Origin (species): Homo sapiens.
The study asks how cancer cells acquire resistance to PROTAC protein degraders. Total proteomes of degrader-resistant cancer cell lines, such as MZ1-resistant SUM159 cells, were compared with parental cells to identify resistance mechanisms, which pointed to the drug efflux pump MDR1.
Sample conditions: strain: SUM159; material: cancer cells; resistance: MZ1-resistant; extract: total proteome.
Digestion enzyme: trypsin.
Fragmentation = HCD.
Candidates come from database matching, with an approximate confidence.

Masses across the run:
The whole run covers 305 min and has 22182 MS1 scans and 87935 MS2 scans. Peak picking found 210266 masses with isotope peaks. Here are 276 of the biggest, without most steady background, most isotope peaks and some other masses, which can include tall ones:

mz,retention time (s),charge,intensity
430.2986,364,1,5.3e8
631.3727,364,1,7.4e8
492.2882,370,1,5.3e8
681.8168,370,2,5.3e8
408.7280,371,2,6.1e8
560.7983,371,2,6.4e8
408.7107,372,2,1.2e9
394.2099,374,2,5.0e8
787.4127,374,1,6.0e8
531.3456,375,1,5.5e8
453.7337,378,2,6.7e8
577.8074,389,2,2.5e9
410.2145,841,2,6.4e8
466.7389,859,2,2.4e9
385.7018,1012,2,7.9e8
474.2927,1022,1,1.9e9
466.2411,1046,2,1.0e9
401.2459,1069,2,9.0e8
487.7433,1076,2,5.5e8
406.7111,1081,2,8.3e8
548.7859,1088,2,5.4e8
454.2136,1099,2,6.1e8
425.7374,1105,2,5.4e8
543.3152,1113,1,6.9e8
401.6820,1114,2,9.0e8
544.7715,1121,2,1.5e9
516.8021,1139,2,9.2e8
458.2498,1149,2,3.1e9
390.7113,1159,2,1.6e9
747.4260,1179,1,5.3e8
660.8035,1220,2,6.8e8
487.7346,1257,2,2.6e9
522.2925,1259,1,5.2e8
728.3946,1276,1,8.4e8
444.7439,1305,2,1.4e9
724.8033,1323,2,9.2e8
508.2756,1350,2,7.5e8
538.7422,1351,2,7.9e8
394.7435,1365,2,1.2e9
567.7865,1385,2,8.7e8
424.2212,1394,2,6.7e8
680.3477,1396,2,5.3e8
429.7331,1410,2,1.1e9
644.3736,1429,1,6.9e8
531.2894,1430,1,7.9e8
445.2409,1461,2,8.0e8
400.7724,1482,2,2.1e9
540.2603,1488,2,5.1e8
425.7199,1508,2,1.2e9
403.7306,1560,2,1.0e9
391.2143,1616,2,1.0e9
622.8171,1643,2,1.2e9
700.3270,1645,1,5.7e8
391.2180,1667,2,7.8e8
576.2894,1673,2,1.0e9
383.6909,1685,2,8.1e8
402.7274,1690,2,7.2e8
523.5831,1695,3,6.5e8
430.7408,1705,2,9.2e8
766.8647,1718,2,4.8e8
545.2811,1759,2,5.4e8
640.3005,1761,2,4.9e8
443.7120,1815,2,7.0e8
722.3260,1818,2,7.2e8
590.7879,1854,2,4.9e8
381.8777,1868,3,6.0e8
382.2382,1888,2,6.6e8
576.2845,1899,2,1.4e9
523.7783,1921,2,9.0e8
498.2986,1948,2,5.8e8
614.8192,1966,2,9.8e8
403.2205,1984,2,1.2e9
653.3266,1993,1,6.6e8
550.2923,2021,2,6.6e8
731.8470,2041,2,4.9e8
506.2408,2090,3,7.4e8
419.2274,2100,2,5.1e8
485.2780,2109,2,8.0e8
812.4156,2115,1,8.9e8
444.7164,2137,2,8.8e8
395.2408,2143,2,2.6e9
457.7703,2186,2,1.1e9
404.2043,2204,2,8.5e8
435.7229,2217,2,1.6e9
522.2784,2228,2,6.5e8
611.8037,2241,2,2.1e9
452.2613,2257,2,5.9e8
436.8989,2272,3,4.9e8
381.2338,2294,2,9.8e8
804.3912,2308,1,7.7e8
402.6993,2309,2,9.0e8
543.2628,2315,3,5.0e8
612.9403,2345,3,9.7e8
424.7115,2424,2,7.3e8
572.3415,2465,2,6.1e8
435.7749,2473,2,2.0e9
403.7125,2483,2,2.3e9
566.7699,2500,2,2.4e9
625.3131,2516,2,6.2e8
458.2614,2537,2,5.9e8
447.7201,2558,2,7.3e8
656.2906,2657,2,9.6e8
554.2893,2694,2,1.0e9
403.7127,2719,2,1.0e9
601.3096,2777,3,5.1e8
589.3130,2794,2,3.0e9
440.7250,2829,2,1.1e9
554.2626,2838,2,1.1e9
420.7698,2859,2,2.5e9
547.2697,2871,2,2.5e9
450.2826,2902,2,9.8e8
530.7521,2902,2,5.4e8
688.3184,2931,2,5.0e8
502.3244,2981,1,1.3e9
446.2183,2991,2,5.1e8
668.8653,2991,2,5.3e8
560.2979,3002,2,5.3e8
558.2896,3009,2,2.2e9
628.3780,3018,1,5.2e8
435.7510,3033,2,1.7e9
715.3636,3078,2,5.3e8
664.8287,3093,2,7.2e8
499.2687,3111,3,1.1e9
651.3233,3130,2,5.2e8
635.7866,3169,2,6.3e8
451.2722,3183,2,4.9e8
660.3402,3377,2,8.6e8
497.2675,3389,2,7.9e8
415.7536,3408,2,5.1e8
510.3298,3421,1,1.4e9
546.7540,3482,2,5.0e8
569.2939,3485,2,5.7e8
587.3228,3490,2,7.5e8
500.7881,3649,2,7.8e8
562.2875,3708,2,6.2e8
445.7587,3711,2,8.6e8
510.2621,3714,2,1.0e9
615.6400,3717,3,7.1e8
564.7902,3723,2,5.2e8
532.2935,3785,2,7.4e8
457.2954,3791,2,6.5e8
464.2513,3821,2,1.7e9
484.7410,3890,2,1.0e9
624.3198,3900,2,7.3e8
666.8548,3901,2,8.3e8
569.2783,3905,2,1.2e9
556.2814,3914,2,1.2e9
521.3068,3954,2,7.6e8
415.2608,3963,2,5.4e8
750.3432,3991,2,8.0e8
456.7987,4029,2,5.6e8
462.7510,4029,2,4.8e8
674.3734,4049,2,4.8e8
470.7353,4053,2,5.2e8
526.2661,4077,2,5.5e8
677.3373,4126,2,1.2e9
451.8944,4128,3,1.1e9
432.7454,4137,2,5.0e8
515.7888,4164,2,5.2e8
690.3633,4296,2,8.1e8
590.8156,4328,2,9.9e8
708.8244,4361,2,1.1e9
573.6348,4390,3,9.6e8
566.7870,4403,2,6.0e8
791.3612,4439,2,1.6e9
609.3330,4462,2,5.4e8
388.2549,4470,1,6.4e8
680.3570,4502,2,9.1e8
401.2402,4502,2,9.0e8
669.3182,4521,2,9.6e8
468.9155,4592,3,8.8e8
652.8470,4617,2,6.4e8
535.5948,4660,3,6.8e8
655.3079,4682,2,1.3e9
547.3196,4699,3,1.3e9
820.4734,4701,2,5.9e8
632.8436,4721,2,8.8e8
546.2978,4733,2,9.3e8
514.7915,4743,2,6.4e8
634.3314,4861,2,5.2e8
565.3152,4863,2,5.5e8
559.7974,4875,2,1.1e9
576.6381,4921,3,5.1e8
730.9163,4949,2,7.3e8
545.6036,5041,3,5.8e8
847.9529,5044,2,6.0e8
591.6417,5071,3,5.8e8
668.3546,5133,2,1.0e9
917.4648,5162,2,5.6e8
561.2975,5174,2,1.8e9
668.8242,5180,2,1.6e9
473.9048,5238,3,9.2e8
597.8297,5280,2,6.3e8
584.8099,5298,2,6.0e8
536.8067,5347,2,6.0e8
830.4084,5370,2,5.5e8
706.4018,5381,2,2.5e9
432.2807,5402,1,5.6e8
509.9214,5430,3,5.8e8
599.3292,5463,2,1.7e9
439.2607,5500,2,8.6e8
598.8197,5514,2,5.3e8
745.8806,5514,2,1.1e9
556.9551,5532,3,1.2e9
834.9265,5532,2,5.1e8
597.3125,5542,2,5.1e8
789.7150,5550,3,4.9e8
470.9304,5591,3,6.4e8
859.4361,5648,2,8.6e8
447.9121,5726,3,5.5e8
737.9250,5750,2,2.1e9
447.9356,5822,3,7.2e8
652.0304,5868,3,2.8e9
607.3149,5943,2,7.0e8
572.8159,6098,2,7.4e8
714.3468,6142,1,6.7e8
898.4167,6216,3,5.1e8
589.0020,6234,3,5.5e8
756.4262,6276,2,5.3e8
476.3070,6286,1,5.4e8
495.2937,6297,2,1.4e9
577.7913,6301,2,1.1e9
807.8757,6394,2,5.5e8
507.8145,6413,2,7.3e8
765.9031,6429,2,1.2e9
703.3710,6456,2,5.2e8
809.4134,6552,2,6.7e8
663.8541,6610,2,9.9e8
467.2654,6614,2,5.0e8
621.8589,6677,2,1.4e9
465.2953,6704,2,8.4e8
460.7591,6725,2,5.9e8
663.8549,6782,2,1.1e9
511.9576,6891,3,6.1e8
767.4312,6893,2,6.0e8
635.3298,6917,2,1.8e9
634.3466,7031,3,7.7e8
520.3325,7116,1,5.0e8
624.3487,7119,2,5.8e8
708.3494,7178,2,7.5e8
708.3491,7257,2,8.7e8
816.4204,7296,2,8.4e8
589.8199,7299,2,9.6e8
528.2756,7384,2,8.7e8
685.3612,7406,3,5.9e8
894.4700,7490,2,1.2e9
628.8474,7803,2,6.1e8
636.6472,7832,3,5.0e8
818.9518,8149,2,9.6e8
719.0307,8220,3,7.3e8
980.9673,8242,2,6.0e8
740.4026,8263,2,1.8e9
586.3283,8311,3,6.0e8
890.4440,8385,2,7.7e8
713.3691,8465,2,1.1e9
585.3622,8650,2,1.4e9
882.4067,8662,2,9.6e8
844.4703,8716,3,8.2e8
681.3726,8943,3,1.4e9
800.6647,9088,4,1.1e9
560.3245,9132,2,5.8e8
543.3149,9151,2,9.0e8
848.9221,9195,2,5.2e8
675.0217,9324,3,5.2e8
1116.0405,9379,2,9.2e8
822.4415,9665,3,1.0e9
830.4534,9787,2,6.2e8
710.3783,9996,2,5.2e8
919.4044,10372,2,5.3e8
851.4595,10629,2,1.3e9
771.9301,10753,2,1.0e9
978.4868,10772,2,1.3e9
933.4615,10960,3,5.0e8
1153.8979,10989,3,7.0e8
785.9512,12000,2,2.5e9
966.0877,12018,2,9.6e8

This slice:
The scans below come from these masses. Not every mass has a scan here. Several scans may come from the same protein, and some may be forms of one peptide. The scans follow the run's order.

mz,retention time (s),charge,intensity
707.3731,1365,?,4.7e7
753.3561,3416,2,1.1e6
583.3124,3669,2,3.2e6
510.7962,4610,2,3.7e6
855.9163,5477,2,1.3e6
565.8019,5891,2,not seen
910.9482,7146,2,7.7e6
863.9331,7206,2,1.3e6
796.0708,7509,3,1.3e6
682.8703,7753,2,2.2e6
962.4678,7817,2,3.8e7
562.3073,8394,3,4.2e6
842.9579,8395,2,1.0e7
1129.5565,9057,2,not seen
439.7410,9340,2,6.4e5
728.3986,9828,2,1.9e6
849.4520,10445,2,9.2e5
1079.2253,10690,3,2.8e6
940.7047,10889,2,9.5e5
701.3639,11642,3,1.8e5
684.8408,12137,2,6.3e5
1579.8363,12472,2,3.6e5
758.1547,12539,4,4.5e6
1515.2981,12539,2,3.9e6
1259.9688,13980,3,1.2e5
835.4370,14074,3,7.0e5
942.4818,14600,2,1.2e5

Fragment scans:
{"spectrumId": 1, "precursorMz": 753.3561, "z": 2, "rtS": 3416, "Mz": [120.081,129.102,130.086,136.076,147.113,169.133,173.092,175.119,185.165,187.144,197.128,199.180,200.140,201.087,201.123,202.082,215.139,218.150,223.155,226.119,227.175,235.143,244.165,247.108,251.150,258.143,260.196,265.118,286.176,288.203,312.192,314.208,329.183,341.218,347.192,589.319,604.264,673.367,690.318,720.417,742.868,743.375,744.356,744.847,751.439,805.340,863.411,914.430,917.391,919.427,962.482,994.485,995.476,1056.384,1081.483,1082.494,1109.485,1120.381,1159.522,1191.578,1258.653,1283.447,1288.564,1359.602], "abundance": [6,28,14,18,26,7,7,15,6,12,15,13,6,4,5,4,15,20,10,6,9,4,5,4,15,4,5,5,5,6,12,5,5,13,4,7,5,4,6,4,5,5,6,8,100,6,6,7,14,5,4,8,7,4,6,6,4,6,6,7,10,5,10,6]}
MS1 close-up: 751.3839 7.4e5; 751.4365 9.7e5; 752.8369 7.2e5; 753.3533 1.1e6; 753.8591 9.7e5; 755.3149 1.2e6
What it could be: {"RTC(cam)WPTDLEEAK": 0.90}
Assigned peaks: 147.113 [y1] | 218.150 [y2] | 347.192 [y3] | 589.319 [y5] | 604.264 [b4] | 917.391 [b7] | 1159.522 [b9] | 1288.564 [b10] | 1359.602 [b11] | 129.102 [y1-H2O] | 130.086 [y1-NH3] | 200.140 [y2-H2O] | 201.123 [y2-NH3] | 329.183 [y3-H2O] | 744.356 [precursor-H2O++] | 744.847 [precursor-NH3++]

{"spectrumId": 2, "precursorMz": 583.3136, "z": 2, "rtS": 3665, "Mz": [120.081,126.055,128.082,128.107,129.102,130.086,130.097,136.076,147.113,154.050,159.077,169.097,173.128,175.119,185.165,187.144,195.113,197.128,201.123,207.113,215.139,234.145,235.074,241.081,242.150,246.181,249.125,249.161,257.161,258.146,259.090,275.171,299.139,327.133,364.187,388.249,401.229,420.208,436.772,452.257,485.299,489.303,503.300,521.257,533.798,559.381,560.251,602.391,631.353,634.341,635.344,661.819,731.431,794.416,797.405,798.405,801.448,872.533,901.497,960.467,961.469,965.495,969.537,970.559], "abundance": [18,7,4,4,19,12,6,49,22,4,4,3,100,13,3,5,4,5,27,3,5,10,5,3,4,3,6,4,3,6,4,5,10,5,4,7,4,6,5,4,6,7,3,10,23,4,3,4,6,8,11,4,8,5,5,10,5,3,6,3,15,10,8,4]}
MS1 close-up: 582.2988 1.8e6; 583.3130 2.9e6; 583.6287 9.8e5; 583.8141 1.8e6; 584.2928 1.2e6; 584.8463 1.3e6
What it could be: {"SLSM(ox)ELTIQK": 0.99}
Assigned peaks: 147.113 [y1] | 275.171 [y2] | 489.303 [y4] | 602.391 [y5] | 731.431 [y6] | 965.495 [y8] | 201.123 [b2] | 129.102 [y1-H2O] | 130.086 [y1-NH3] | 257.161 [y2-H2O] | 258.146 [y2-NH3] | 901.497 [y8-CH4SO] | 173.128 [a2]

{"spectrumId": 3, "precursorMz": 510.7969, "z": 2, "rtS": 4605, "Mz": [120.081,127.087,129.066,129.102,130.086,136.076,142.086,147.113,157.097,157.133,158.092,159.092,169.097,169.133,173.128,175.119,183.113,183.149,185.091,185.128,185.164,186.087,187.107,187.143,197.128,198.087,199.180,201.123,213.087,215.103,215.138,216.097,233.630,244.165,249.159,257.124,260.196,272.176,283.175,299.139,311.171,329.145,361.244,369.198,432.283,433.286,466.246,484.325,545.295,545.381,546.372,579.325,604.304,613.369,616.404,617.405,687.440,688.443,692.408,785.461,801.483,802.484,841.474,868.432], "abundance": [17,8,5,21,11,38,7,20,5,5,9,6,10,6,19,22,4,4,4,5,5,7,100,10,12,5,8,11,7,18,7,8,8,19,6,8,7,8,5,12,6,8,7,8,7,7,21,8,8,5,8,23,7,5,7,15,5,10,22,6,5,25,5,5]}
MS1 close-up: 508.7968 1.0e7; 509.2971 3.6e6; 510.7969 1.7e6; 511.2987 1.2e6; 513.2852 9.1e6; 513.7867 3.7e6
What it could be: {"GASLLLYQR": 0.99}
Assigned peaks: 175.119 [y1] | 579.325 [y4] | 692.408 [y5] | 129.066 [b2] | 216.097 [b3] | 158.092 [y1-NH3] | 198.087 [b3-H2O] | 311.171 [b4-H2O] | 136.076 [immonium Y]

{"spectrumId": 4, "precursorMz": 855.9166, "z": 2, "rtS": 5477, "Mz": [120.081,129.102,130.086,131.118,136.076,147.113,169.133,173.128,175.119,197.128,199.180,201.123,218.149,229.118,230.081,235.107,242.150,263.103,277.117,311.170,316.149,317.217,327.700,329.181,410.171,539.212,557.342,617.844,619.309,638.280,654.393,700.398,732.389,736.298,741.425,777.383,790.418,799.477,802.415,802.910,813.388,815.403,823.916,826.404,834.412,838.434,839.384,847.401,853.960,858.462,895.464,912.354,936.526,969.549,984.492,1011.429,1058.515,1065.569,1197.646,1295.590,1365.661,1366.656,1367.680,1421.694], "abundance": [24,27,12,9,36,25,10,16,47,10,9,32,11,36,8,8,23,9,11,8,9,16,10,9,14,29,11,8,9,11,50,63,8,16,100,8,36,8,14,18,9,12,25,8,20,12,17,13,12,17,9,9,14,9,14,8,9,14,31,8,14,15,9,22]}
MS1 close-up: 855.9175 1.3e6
What it could be: {"(carb)-NM(ox)QNVEHVPLSLDR": 0.85}
Assigned peaks: 175.119 [y1] | 700.398 [y6] | 799.477 [y7] | 936.526 [y8] | 1065.569 [y9] | 777.383 [y13++] | 912.354 [b7] | 1011.429 [b8] | 1421.694 [b12] | 823.916 [precursor-CH4SO++] | 847.401 [precursor-NH3++]

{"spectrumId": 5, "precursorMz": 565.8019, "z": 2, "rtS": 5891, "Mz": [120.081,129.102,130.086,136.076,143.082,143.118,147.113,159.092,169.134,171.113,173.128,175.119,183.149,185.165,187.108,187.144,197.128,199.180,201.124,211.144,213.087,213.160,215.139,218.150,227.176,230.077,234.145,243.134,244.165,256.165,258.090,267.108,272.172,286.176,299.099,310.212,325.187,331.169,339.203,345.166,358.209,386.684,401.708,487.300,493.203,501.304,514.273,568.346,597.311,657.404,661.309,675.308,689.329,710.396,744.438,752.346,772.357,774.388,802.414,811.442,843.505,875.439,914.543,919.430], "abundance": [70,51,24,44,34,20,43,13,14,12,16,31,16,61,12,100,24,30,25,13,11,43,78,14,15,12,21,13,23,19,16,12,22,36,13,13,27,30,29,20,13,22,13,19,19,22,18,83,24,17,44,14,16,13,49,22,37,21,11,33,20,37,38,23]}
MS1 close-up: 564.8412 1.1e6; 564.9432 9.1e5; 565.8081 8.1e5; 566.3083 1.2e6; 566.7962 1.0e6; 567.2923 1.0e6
What it could be: {"(carb)-VITIM(ox)QNPR": 0.35}
Assigned peaks: 175.119 [y1] | 272.172 [y2] | 514.273 [y4] | 661.309 [y5] | 774.388 [y6] | 875.439 [y7] | 143.082 [b1] | 256.165 [b2] | 597.311 [y5-CH4SO] | 710.396 [y6-CH4SO] | 811.442 [y7-CH4SO] | 339.203 [b3-H2O]

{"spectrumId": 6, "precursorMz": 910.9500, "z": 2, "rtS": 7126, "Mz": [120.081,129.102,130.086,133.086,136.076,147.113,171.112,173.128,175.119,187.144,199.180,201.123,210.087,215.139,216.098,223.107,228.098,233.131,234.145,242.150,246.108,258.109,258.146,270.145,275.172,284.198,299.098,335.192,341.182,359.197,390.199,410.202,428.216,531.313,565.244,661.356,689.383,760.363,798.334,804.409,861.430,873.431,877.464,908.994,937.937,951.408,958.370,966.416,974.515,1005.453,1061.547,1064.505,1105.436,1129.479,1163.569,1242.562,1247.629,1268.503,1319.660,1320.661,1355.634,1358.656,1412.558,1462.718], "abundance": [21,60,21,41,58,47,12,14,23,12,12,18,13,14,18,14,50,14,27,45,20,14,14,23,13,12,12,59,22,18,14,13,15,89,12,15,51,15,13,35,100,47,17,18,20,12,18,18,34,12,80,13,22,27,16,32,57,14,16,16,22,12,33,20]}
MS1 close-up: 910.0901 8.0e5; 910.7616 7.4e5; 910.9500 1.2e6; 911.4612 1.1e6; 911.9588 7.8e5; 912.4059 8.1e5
What it could be: {"GSTLSQWSLGN(deam)GTPVTSK": 0.99}
Assigned peaks: 147.113 [y1] | 234.145 [y2] | 335.192 [y3] | 531.313 [y5] | 689.383 [y7] | 804.409 [y8] | 861.430 [y9] | 974.515 [y10] | 1061.547 [y11] | 1247.629 [y12] | 1462.718 [y14] | 246.108 [b3] | 760.363 [b7] | 129.102 [y1-H2O] | 130.086 [y1-NH3] | 1358.656 [y13-NH3] | 873.431 [y17-H2O++] | 228.098 [b3-H2O] | 341.182 [b4-H2O] | 428.216 [b5-H2O] | 171.112 [internal LG] | 173.128 [internal LS-CO] | 187.144 [internal TL-CO] | 201.123 [internal LS] | 215.139 [internal TL] | 216.098 [internal SQ] | 258.146 [internal SLG]

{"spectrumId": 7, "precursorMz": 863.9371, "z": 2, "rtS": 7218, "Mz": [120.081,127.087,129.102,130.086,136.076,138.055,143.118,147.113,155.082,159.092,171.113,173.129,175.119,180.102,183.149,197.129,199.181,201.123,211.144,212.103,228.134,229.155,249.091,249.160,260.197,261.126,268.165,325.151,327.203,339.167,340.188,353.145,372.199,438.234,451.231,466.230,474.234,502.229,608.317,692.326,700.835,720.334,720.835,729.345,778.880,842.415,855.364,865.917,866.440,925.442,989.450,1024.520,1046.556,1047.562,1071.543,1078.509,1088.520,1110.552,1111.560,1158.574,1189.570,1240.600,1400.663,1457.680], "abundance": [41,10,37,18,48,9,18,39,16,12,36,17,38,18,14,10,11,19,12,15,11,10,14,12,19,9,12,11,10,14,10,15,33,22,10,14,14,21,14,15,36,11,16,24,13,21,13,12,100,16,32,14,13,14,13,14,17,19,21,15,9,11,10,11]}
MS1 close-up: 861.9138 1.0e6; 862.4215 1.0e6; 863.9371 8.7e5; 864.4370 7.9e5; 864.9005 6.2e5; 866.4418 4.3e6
What it could be: {"VAVGPNTVM(ox)SFYNGVR": 0.99}
Assigned peaks: 175.119 [y1] | 608.317 [y5] | 842.415 [y7] | 989.450 [y8] | 1088.520 [y9] | 1189.570 [y10] | 1400.663 [y12] | 700.835 [y12++] | 1457.680 [y13] | 729.345 [y13++] | 778.880 [y14++] | 171.113 [b2] | 327.203 [b4] | 1024.520 [y9-CH4SO] | 692.326 [y12-NH3++] | 720.334 [y13-H2O++] | 720.835 [y13-NH3++] | 143.118 [a2] | 228.134 [internal AVG] | 120.081 [immonium F] | 136.076 [immonium Y]

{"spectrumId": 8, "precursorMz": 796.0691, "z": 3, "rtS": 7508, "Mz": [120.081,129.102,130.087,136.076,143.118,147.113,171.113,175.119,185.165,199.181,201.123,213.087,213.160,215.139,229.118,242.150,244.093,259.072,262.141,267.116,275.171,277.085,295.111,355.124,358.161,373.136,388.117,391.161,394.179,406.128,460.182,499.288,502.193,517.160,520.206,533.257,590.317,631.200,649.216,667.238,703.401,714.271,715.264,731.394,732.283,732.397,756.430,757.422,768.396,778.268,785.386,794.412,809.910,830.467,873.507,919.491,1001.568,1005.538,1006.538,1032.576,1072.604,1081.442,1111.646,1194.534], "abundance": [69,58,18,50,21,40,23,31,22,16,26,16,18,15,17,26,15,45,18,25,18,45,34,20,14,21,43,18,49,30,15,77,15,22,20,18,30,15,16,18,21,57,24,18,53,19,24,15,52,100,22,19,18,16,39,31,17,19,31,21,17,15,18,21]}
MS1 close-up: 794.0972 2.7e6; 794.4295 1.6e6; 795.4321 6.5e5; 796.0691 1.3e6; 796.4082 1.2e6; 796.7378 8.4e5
What it could be: {"KYSEFLPSM(ox)QSAQGLITQVDK": 0.90}
Assigned peaks: 147.113 [y1] | 262.141 [y2] | 590.317 [y5] | 703.401 [y6] | 873.507 [y8] | 1001.568 [y9] | 1072.604 [y10] | 809.910 [y15++] | 768.396 [b6] | 129.102 [y1-H2O] | 130.087 [y1-NH3] | 120.081 [immonium F] | 136.076 [immonium Y]

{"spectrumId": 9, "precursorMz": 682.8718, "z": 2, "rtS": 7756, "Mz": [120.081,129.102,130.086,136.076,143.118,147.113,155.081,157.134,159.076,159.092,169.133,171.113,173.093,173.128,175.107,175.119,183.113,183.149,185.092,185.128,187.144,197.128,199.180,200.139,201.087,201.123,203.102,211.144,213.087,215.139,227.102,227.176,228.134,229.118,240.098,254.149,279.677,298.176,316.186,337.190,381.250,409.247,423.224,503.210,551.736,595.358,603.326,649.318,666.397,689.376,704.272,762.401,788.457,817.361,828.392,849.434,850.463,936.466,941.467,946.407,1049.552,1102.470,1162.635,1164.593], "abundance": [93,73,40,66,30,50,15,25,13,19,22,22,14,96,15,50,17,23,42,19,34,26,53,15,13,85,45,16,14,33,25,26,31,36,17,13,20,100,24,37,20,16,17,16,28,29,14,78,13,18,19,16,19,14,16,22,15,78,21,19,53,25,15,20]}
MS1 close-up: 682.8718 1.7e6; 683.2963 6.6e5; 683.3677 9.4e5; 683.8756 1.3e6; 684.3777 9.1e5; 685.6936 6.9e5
What it could be: {"TTIISSLPEFEK": 0.99}
Assigned peaks: 147.113 [y1] | 423.224 [y3] | 649.318 [y5] | 762.401 [y6] | 849.434 [y7] | 936.466 [y8] | 1049.552 [y9] | 1162.635 [y10] | 203.102 [b2] | 316.186 [b3] | 129.102 [y1-H2O] | 130.086 [y1-NH3] | 185.092 [b2-H2O] | 298.176 [b3-H2O] | 175.107 [a2] | 503.210 [internal PEFE] | 120.081 [immonium F]

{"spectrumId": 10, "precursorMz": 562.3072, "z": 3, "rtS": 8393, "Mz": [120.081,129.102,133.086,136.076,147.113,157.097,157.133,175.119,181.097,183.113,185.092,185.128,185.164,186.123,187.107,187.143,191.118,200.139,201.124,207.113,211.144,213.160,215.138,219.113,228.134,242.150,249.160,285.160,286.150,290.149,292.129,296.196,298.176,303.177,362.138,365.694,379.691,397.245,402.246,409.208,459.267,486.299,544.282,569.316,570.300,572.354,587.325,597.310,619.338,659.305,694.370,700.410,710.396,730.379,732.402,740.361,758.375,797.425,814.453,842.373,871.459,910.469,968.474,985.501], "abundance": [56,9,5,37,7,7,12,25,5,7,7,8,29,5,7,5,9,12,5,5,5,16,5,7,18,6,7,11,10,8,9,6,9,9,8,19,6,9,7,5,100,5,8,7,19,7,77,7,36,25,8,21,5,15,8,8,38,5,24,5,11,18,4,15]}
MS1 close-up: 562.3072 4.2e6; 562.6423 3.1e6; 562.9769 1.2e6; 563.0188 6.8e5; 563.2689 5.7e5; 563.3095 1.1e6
What it could be: {"SPLVM(ox)DVLNIQGVQR": 0.99}
Assigned peaks: 175.119 [y1] | 303.177 [y2] | 402.246 [y3] | 459.267 [y4] | 587.325 [y5] | 700.410 [y6] | 814.453 [y7] | 694.370 [y12++] | 185.092 [b2] | 298.176 [b3] | 397.245 [b4] | 544.282 [b5] | 659.305 [b6] | 758.375 [b7] | 871.459 [b8] | 985.501 [b9] | 286.150 [y2-NH3] | 570.300 [y5-NH3] | 797.425 [y7-NH3] | 740.361 [b7-H2O] | 968.474 [b9-NH3] | 157.097 [a2] | 730.379 [a7] | 185.164 [internal LV-CO] | 200.139 [internal LN-CO] | 211.144 [internal PL] | 213.160 [internal LV] | 228.134 [internal LN] | 242.150 [internal IQ] | 362.138 [internal VM(ox)D]

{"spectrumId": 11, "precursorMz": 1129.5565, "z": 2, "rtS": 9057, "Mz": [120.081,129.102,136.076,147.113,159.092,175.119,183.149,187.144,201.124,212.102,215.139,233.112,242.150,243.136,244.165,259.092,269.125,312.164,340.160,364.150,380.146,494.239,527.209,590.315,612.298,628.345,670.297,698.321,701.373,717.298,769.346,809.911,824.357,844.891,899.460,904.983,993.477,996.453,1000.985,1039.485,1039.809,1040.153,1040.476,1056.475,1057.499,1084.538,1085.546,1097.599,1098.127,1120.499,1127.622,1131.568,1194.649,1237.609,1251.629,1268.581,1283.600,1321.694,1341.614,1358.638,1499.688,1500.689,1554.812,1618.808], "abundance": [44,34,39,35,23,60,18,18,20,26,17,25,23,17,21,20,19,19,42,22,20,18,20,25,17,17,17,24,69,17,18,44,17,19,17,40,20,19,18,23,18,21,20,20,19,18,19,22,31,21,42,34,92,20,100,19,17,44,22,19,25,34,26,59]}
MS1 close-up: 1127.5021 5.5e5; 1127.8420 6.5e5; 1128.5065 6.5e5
Against scan 8, this peptide measures about 128.09 Da lighter. Recurring here: that scan's y1, y5 and y15++.
What it could be: {"YSEFLPSM(ox)QSAQGLITQVDK": 0.90}
Assigned peaks: 147.113 [y1] | 590.315 [y5] | 1618.808 [y15] | 809.911 [y15++] | 380.146 [b3] | 527.209 [b4] | 129.102 [y1-H2O] | 1554.812 [y15-CH4SO] | 120.081 [immonium F] | 136.076 [immonium Y]

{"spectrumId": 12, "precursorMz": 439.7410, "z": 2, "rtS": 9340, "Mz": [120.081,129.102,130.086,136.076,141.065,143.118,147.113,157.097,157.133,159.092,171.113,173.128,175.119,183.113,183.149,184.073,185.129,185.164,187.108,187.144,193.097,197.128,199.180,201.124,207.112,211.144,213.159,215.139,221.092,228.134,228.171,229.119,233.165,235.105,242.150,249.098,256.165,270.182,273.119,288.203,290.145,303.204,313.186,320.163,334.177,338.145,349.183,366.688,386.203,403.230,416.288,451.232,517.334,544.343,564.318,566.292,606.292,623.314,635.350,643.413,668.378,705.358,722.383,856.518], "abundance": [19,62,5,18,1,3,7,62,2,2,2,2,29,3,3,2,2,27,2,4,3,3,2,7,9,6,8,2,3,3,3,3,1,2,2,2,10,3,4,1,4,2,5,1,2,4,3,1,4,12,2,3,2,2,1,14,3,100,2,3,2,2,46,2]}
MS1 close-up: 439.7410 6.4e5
What it could be: {"KPSQFSGK": 0.30}
Assigned peaks: 147.113 [y1] | 566.292 [y5] | 313.186 [b3] | 366.688 [b7++] | 129.102 [y1-H2O] | 130.086 [y1-NH3] | 187.108 [y2-NH3] | 120.081 [immonium F]

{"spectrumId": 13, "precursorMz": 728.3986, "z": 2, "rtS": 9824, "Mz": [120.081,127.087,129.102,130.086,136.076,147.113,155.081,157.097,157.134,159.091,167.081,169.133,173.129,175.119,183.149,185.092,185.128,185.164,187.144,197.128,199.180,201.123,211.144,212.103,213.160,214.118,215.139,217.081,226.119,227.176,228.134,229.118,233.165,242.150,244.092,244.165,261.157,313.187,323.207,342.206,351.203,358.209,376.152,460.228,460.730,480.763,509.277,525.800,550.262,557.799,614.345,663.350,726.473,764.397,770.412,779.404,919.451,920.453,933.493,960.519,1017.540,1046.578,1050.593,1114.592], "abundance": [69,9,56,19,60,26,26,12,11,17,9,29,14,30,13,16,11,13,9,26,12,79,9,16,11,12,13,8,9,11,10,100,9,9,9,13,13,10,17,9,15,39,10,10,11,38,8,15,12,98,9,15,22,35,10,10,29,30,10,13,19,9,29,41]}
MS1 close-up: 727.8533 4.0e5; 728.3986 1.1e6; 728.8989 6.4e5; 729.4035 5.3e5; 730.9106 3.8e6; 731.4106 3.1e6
What it could be: {"DLLPGPVTLVM(ox)ER": 0.99}
Assigned peaks: 175.119 [y1] | 550.262 [y4] | 663.350 [y5] | 764.397 [y6] | 960.519 [y8] | 480.763 [y8++] | 1017.540 [y9] | 509.277 [y9++] | 1114.592 [y10] | 557.799 [y10++] | 614.345 [y11++] | 229.118 [b2] | 342.206 [b3] | 1050.593 [y10-CH4SO] | 525.800 [y10-CH4SO++] | 201.123 [a2] | 351.203 [internal PGPV] | 376.152 [internal VM(ox)E]

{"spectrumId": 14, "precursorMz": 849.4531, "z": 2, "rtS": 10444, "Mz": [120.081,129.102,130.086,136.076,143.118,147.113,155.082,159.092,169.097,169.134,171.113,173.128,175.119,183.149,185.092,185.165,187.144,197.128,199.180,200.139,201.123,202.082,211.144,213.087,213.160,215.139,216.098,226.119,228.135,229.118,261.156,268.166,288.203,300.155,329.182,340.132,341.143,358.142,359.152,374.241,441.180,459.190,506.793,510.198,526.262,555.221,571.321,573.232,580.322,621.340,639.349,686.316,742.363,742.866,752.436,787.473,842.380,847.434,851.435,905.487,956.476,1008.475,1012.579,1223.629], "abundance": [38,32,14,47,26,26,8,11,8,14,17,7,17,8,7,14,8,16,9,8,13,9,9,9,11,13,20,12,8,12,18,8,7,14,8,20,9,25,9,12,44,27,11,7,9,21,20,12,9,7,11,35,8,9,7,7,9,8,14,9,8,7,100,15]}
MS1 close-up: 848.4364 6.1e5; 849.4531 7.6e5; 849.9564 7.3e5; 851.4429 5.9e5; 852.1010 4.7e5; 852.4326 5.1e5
What it could be: {"C(pyrocam)TLTNIPQTQALLNK": 0.70}
Assigned peaks: 147.113 [y1] | 261.156 [y2] | 374.241 [y3] | 787.473 [y7] | 1012.579 [y9] | 506.793 [y9++] | 358.142 [b3] | 459.190 [b4] | 573.232 [b5] | 686.316 [b6] | 129.102 [y1-H2O] | 130.086 [y1-NH3] | 340.132 [b3-H2O] | 441.180 [b4-H2O] | 555.221 [b5-H2O] | 329.182 [internal LTN] | 526.262 [internal PQTQA] | 639.349 [internal PQTQAL]

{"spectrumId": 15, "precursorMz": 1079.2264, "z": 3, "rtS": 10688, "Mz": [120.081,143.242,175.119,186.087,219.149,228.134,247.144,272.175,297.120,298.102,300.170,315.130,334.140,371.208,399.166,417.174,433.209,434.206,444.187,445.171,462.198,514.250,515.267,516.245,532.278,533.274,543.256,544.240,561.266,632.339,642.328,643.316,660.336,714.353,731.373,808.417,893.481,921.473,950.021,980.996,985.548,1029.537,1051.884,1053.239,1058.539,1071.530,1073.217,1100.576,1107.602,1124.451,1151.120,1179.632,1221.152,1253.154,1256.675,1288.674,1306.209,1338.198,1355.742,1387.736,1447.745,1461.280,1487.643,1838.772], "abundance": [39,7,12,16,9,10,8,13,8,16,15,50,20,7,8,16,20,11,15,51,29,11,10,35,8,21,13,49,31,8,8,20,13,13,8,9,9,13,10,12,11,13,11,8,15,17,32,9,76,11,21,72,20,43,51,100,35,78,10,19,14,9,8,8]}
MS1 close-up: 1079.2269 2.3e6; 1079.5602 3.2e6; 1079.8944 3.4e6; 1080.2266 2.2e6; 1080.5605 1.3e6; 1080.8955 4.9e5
What it could be: {"QGEFVVAM(ox)GSPFALQNTITSGIVSSAQRPAR": 0.90}
Assigned peaks: 175.119 [y1] | 893.481 [y17++] | 950.021 [y18++] | 985.548 [y19++] | 1107.602 [y21++] | 1151.120 [y22++] | 1179.632 [y23++] | 1253.154 [y24++] | 1288.674 [y25++] | 1338.198 [y26++] | 1387.736 [y27++] | 1461.280 [y28++] | 186.087 [b2] | 315.130 [b3] | 462.198 [b4] | 561.266 [b5] | 660.336 [b6] | 731.373 [b7] | 1221.152 [y24-CH4SO++] | 1256.675 [y25-CH4SO++] | 1306.209 [y26-CH4SO++] | 1355.742 [y27-CH4SO++] | 297.120 [b3-H2O] | 298.102 [b3-NH3] | 444.187 [b4-H2O] | 445.171 [b4-NH3] | 543.256 [b5-H2O] | 544.240 [b5-NH3] | 642.328 [b6-H2O] | 643.316 [b6-NH3] | 714.353 [b7-NH3] | 434.206 [a4] | 533.274 [a5] | 632.339 [a6] | 1073.217 [precursor-H2O+++] | 219.149 [internal FV-CO] | 247.144 [internal FV] | 334.140 [internal GEF] | 433.209 [internal GEFV] | 120.081 [immonium F]

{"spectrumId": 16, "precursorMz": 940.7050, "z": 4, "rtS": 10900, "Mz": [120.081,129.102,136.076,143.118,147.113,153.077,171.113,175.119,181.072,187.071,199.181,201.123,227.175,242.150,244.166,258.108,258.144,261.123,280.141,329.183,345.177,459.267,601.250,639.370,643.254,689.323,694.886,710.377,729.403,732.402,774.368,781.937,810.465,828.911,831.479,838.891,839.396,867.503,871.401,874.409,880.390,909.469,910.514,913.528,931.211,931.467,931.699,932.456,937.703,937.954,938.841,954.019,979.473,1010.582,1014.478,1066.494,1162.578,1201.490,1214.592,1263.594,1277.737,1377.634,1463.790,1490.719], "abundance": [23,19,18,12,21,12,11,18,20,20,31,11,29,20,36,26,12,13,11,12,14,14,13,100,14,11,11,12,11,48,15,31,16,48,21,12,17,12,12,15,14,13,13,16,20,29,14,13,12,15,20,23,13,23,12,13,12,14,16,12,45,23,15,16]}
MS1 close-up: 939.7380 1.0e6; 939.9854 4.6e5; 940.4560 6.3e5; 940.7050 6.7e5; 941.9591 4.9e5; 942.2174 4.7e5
What it could be: {"EERGEAVDEGEIAENLPEQEILIQSVC(cam)ETM(ox)VPK with an M+2 precursor": 0.85}
Assigned peaks: 147.113 [y1] | 244.166 [y2] | 880.390 [y7] | 979.473 [y8] | 1066.494 [y9] | 601.250 [b5] | 1201.490 [b11] | 871.401 [b16++] | 129.102 [y1-H2O]

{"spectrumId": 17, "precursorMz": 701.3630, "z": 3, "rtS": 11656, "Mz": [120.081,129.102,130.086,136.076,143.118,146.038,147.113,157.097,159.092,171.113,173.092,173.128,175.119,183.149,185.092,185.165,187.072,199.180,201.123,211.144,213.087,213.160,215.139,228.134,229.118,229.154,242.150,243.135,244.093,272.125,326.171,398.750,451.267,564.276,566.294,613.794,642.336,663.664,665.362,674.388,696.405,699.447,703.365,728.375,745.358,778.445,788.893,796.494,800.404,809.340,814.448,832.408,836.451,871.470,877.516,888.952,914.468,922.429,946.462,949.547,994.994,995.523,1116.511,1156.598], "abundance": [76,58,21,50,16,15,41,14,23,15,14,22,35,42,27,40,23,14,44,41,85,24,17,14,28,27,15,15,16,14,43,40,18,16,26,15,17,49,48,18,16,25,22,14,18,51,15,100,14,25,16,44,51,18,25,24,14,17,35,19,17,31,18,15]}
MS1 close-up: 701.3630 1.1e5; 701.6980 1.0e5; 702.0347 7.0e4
What it could be: {"IPDISSFLLGHIEGSDM(ox)VR": 0.90}
Assigned peaks: 175.119 [y1] | 809.340 [y7] | 922.429 [y8] | 1116.511 [y10] | 788.893 [y14++] | 832.408 [y15++] | 888.952 [y16++] | 946.462 [y17++] | 994.994 [y18++] | 663.664 [y18+++] | 211.144 [b2] | 326.171 [b3] | 914.468 [y17-CH4SO++] | 183.149 [a2] | 120.081 [immonium F]

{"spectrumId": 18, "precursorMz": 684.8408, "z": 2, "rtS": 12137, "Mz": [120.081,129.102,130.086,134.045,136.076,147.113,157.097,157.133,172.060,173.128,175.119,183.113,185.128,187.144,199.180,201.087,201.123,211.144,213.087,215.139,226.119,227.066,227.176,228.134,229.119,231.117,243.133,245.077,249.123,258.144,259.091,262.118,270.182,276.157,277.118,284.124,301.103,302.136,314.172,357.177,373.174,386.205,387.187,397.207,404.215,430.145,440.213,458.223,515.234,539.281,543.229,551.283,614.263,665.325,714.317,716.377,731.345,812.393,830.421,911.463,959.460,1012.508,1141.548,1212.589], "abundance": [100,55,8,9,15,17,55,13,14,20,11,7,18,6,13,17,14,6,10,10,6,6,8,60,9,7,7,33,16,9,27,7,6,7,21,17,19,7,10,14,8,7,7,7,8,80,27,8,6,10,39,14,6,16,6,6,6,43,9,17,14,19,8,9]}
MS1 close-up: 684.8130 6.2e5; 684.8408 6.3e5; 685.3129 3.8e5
What it could be: {"(carb)-LAETVFNFQEK": 0.90}
Assigned peaks: 147.113 [y1] | 276.157 [y2] | 404.215 [y3] | 551.283 [y4] | 665.325 [y5] | 812.393 [y6] | 911.463 [y7] | 1012.508 [y8] | 1141.548 [y9] | 1212.589 [y10] | 157.097 [b1] | 228.134 [b2] | 357.177 [b3] | 458.223 [b4] | 130.086 [y1-NH3] | 258.144 [y2-H2O] | 386.205 [y3-H2O] | 387.187 [y3-NH3] | 440.213 [b4-H2O] | 539.281 [b5-H2O] | 129.102 [a1] | 173.128 [internal TV-CO] | 183.113 [internal TV-H2O] | 201.087 [internal AE] | 201.123 [internal TV] | 262.118 [internal FN] | 284.124 [internal AET-H2O] | 302.136 [internal AET] | 120.081 [immonium F]

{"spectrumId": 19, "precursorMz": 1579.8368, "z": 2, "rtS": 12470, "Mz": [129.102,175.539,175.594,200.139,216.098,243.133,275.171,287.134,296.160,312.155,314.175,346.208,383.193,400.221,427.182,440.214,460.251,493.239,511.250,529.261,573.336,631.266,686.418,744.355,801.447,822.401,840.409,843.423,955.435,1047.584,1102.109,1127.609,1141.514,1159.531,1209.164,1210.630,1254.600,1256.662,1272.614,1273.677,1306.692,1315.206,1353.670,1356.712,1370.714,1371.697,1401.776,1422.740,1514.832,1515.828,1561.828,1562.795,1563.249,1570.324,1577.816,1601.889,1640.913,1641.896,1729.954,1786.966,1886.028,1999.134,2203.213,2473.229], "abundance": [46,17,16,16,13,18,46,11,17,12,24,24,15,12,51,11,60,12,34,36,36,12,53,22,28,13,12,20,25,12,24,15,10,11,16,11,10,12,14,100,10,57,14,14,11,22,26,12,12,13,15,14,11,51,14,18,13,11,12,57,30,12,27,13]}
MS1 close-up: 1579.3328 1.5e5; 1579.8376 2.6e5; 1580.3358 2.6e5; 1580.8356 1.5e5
What it could be: {"ELASQPDVDGFLVGGASLKPEFVDIINAKQ with an M+1 precursor": 0.99}
Assigned peaks: 275.171 [y2] | 346.208 [y3] | 460.251 [y4] | 573.336 [y5] | 686.418 [y6] | 801.447 [y7] | 1047.584 [y9] | 1273.677 [y11] | 1401.776 [y12] | 1601.889 [y14] | 1729.954 [y16] | 1786.966 [y17] | 1886.028 [y18] | 1999.134 [y19] | 2203.213 [y21] | 1102.109 [y21++] | 1209.164 [y23++] | 1315.206 [y25++] | 1422.740 [y27++] | 243.133 [b2] | 314.175 [b3] | 529.261 [b5] | 840.409 [b8] | 955.435 [b9] | 1159.531 [b11] | 1272.614 [b12] | 1256.662 [y11-NH3] | 1306.692 [y25-NH3++] | 1370.714 [y26-NH3++] | 296.160 [b3-H2O] | 383.193 [b4-H2O] | 511.250 [b5-H2O] | 822.401 [b8-H2O] | 1141.514 [b11-H2O] | 1254.600 [b12-H2O] | 1353.670 [b13-H2O] | 1570.324 [precursor-H2O++] | 200.139 [internal AK] | 216.098 [internal SQ] | 287.134 [internal ASQ] | 312.155 [internal PDV] | 400.221 [internal LASQ] | 427.182 [internal PDVD] | 440.214 [internal QPDV]

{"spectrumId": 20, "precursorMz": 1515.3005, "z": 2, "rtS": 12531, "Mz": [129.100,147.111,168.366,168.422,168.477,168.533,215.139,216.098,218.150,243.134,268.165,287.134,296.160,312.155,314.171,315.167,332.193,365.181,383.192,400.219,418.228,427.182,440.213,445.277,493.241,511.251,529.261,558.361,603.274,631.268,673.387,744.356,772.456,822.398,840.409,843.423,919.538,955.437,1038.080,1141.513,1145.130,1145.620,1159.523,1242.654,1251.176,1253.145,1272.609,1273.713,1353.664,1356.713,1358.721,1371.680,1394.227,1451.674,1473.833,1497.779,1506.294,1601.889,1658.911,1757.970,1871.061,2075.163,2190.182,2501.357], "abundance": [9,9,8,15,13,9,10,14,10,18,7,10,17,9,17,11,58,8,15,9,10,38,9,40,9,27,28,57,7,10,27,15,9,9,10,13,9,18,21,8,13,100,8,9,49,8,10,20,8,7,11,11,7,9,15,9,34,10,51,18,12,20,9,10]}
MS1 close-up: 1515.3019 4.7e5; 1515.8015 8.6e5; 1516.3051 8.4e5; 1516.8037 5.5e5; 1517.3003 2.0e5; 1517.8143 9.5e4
What it could be: {"ELASQPDVDGFLVGGASLKPEFVDIINAK": 0.99}
Assigned peaks: 147.111 [y1] | 218.150 [y2] | 332.193 [y3] | 445.277 [y4] | 558.361 [y5] | 673.387 [y6] | 772.456 [y7] | 1145.620 [y10] | 1273.713 [y11] | 1473.833 [y13] | 1601.889 [y15] | 1658.911 [y16] | 1757.970 [y17] | 1871.061 [y18] | 2075.163 [y20] | 1038.080 [y20++] | 2190.182 [y21] | 1145.130 [y22++] | 1251.176 [y24++] | 1358.721 [y26++] | 1394.227 [y27++] | 243.134 [b2] | 314.171 [b3] | 529.261 [b5] | 840.409 [b8] | 955.437 [b9] | 1159.523 [b11] | 1272.609 [b12] | 1371.680 [b13] | 315.167 [y3-NH3] | 1242.654 [y24-NH3++] | 296.160 [b3-H2O] | 383.192 [b4-H2O] | 511.251 [b5-H2O] | 822.398 [b8-H2O] | 1141.513 [b11-H2O] | 1353.664 [b13-H2O] | 215.139 [a2] | 1506.294 [precursor-H2O++] | 216.098 [internal SQ] | 287.134 [internal ASQ] | 312.155 [internal PDV] | 400.219 [internal LASQ] | 427.182 [internal PDVD] | 440.213 [internal QPDV] | 631.268 [internal PDVDGF]

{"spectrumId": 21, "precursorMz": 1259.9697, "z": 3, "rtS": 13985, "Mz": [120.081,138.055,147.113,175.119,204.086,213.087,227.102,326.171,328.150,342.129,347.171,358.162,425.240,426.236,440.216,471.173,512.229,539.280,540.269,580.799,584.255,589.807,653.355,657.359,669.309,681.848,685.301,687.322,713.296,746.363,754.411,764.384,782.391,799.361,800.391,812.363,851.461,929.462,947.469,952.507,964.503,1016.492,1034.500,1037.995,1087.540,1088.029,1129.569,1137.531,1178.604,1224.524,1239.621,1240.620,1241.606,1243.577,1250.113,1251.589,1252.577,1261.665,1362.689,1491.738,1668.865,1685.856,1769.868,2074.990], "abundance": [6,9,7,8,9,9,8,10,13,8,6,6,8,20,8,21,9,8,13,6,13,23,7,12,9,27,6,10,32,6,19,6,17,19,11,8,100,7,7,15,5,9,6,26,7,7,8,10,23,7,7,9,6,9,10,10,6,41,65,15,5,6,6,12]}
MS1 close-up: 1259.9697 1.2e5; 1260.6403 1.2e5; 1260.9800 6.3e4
What it could be: none found

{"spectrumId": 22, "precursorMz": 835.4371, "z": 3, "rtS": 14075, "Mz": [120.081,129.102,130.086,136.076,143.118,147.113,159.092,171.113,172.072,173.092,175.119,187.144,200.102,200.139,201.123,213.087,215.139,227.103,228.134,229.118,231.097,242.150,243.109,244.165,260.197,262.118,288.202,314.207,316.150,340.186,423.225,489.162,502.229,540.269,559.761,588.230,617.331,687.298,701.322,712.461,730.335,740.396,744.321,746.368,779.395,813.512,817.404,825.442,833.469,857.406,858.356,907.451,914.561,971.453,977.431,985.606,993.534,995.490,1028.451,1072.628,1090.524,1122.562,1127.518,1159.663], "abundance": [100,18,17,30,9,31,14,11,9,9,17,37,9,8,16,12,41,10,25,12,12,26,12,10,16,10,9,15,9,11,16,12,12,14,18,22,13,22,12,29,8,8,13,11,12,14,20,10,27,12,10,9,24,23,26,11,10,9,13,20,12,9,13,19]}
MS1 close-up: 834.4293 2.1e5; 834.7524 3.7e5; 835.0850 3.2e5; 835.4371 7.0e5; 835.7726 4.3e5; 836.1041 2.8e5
What it could be: {"(carb)-ALPDM(ox)EVVGLNFSSATTPELLLK": 0.85}
Assigned peaks: 147.113 [y1] | 260.197 [y2] | 187.144 [y3++] | 712.461 [y6] | 813.512 [y7] | 914.561 [y8] | 985.606 [y9] | 1072.628 [y10] | 1159.663 [y11] | 228.134 [b2] | 971.453 [b9] | 129.102 [y1-H2O] | 130.086 [y1-NH3] | 907.451 [b9-CH4SO] | 200.139 [a2] | 340.186 [internal PEL] | 120.081 [immonium F]

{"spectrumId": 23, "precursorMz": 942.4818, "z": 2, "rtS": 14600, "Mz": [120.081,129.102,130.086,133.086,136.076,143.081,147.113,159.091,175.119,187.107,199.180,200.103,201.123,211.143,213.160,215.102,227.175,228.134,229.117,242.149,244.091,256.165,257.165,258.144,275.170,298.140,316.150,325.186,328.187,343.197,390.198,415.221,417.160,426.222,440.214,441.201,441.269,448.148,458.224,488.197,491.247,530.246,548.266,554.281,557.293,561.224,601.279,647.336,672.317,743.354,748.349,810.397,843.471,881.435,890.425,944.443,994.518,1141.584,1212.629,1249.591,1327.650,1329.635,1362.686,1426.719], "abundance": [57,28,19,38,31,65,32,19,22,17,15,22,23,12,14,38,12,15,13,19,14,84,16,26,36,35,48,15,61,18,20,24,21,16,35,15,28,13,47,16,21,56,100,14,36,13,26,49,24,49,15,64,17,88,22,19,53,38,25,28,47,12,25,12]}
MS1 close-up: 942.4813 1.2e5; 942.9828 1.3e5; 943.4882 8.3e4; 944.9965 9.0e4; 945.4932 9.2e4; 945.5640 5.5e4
What it could be: {"(carb)-VLSDVDAFIAYVGTDQK": 0.90}
Assigned peaks: 147.113 [y1] | 275.170 [y2] | 390.198 [y3] | 491.247 [y4] | 548.266 [y5] | 647.336 [y6] | 810.397 [y7] | 881.435 [y8] | 994.518 [y9] | 1141.584 [y10] | 1212.629 [y11] | 1327.650 [y12] | 1426.719 [y13] | 143.081 [b1] | 256.165 [b2] | 343.197 [b3] | 458.224 [b4] | 557.293 [b5] | 672.317 [b6] | 743.354 [b7] | 890.425 [b8] | 129.102 [y1-H2O] | 130.086 [y1-NH3] | 258.144 [y2-NH3] | 325.186 [b3-H2O] | 440.214 [b4-H2O] | 187.107 [internal DV-CO] | 201.123 [internal LS] | 215.102 [internal DV] | 244.091 [internal DQ] | 298.140 [internal LSD-H2O] | 316.150 [internal LSD] | 415.221 [internal LSDV] | 417.160 [internal SDVD] | 120.081 [immonium F] | 136.076 [immonium Y]

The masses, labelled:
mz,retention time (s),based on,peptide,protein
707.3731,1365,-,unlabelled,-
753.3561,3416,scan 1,RTC(cam)WPTDLEEAK,XPO5
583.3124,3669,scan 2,SLSM(ox)ELTIQK,ZW10
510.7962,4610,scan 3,GASLLLYQR,SRGAP2
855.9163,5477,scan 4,(carb)-NM(ox)QNVEHVPLSLDR,PSMB1
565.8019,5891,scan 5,(carb)-VITIM(ox)QNPR (only a guess),"RPS18, if the peptide is right"
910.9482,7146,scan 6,GSTLSQWSLGN(deam)GTPVTSK,ERMP1
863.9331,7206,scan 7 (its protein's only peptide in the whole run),VAVGPNTVM(ox)SFYNGVR,SETD7 (rests on one peptide)
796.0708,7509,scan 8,KYSEFLPSM(ox)QSAQGLITQVDK,ZW10
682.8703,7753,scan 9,TTIISSLPEFEK,TMEM131
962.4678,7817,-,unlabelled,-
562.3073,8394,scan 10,SPLVM(ox)DVLNIQGVQR,DYNC1H1
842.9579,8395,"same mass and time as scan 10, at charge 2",SPLVM(ox)DVLNIQGVQR,DYNC1H1
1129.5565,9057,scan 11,YSEFLPSM(ox)QSAQGLITQVDK,ZW10
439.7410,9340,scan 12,KPSQFSGK (only a guess),"TMEM131, if the peptide is right"
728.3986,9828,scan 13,DLLPGPVTLVM(ox)ER,YRDC
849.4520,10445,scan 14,C(pyrocam)TLTNIPQTQALLNK (uncertain),"SEC24B, if the peptide is right"
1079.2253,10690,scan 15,QGEFVVAM(ox)GSPFALQNTITSGIVSSAQRPAR,HTRA2
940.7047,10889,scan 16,EERGEAVDEGEIAENLPEQEILIQSVC(cam)ETM(ox)VPK with an M+2 precursor,DYNC1H1
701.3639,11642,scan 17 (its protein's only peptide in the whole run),IPDISSFLLGHIEGSDM(ox)VR,POMK (rests on one peptide)
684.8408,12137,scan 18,(carb)-LAETVFNFQEK,DYNC1H1
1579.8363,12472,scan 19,ELASQPDVDGFLVGGASLKPEFVDIINAKQ with an M+1 precursor,TPI1
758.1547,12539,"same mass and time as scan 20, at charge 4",ELASQPDVDGFLVGGASLKPEFVDIINAK,TPI1
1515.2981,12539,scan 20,ELASQPDVDGFLVGGASLKPEFVDIINAK,TPI1
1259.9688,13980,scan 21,unlabelled,-
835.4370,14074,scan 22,(carb)-ALPDM(ox)EVVGLNFSSATTPELLLK,DYNC1H1
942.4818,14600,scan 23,(carb)-VLSDVDAFIAYVGTDQK,XPO5

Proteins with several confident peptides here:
- Scans 1 and 23: 2 peptides of Exportin-5 (XPO5, Q9HAV4). These scans cover residues 688-704 and 734-745 of its 1204 residues.
- Scans 2, 8 and 11: 3 peptides of Centromere/kinetochore protein zw10 homolog (ZW10, O43264). These scans cover residues 45-65 and 161-170 of its 779 residues.
- Scans 10, 16, 18 and 22: 4 peptides of Cytoplasmic dynein 1 heavy chain 1 (DYNC1H1, Q14204). These scans cover residues 836-846, 1585-1599, 2116-2148 and 2611-2633 of its 4646 residues.
- Scans 19 and 20: 2 peptides of Triosephosphate isomerase (TPI1, P60174). These scans cover residues 220-249 of its 249 residues.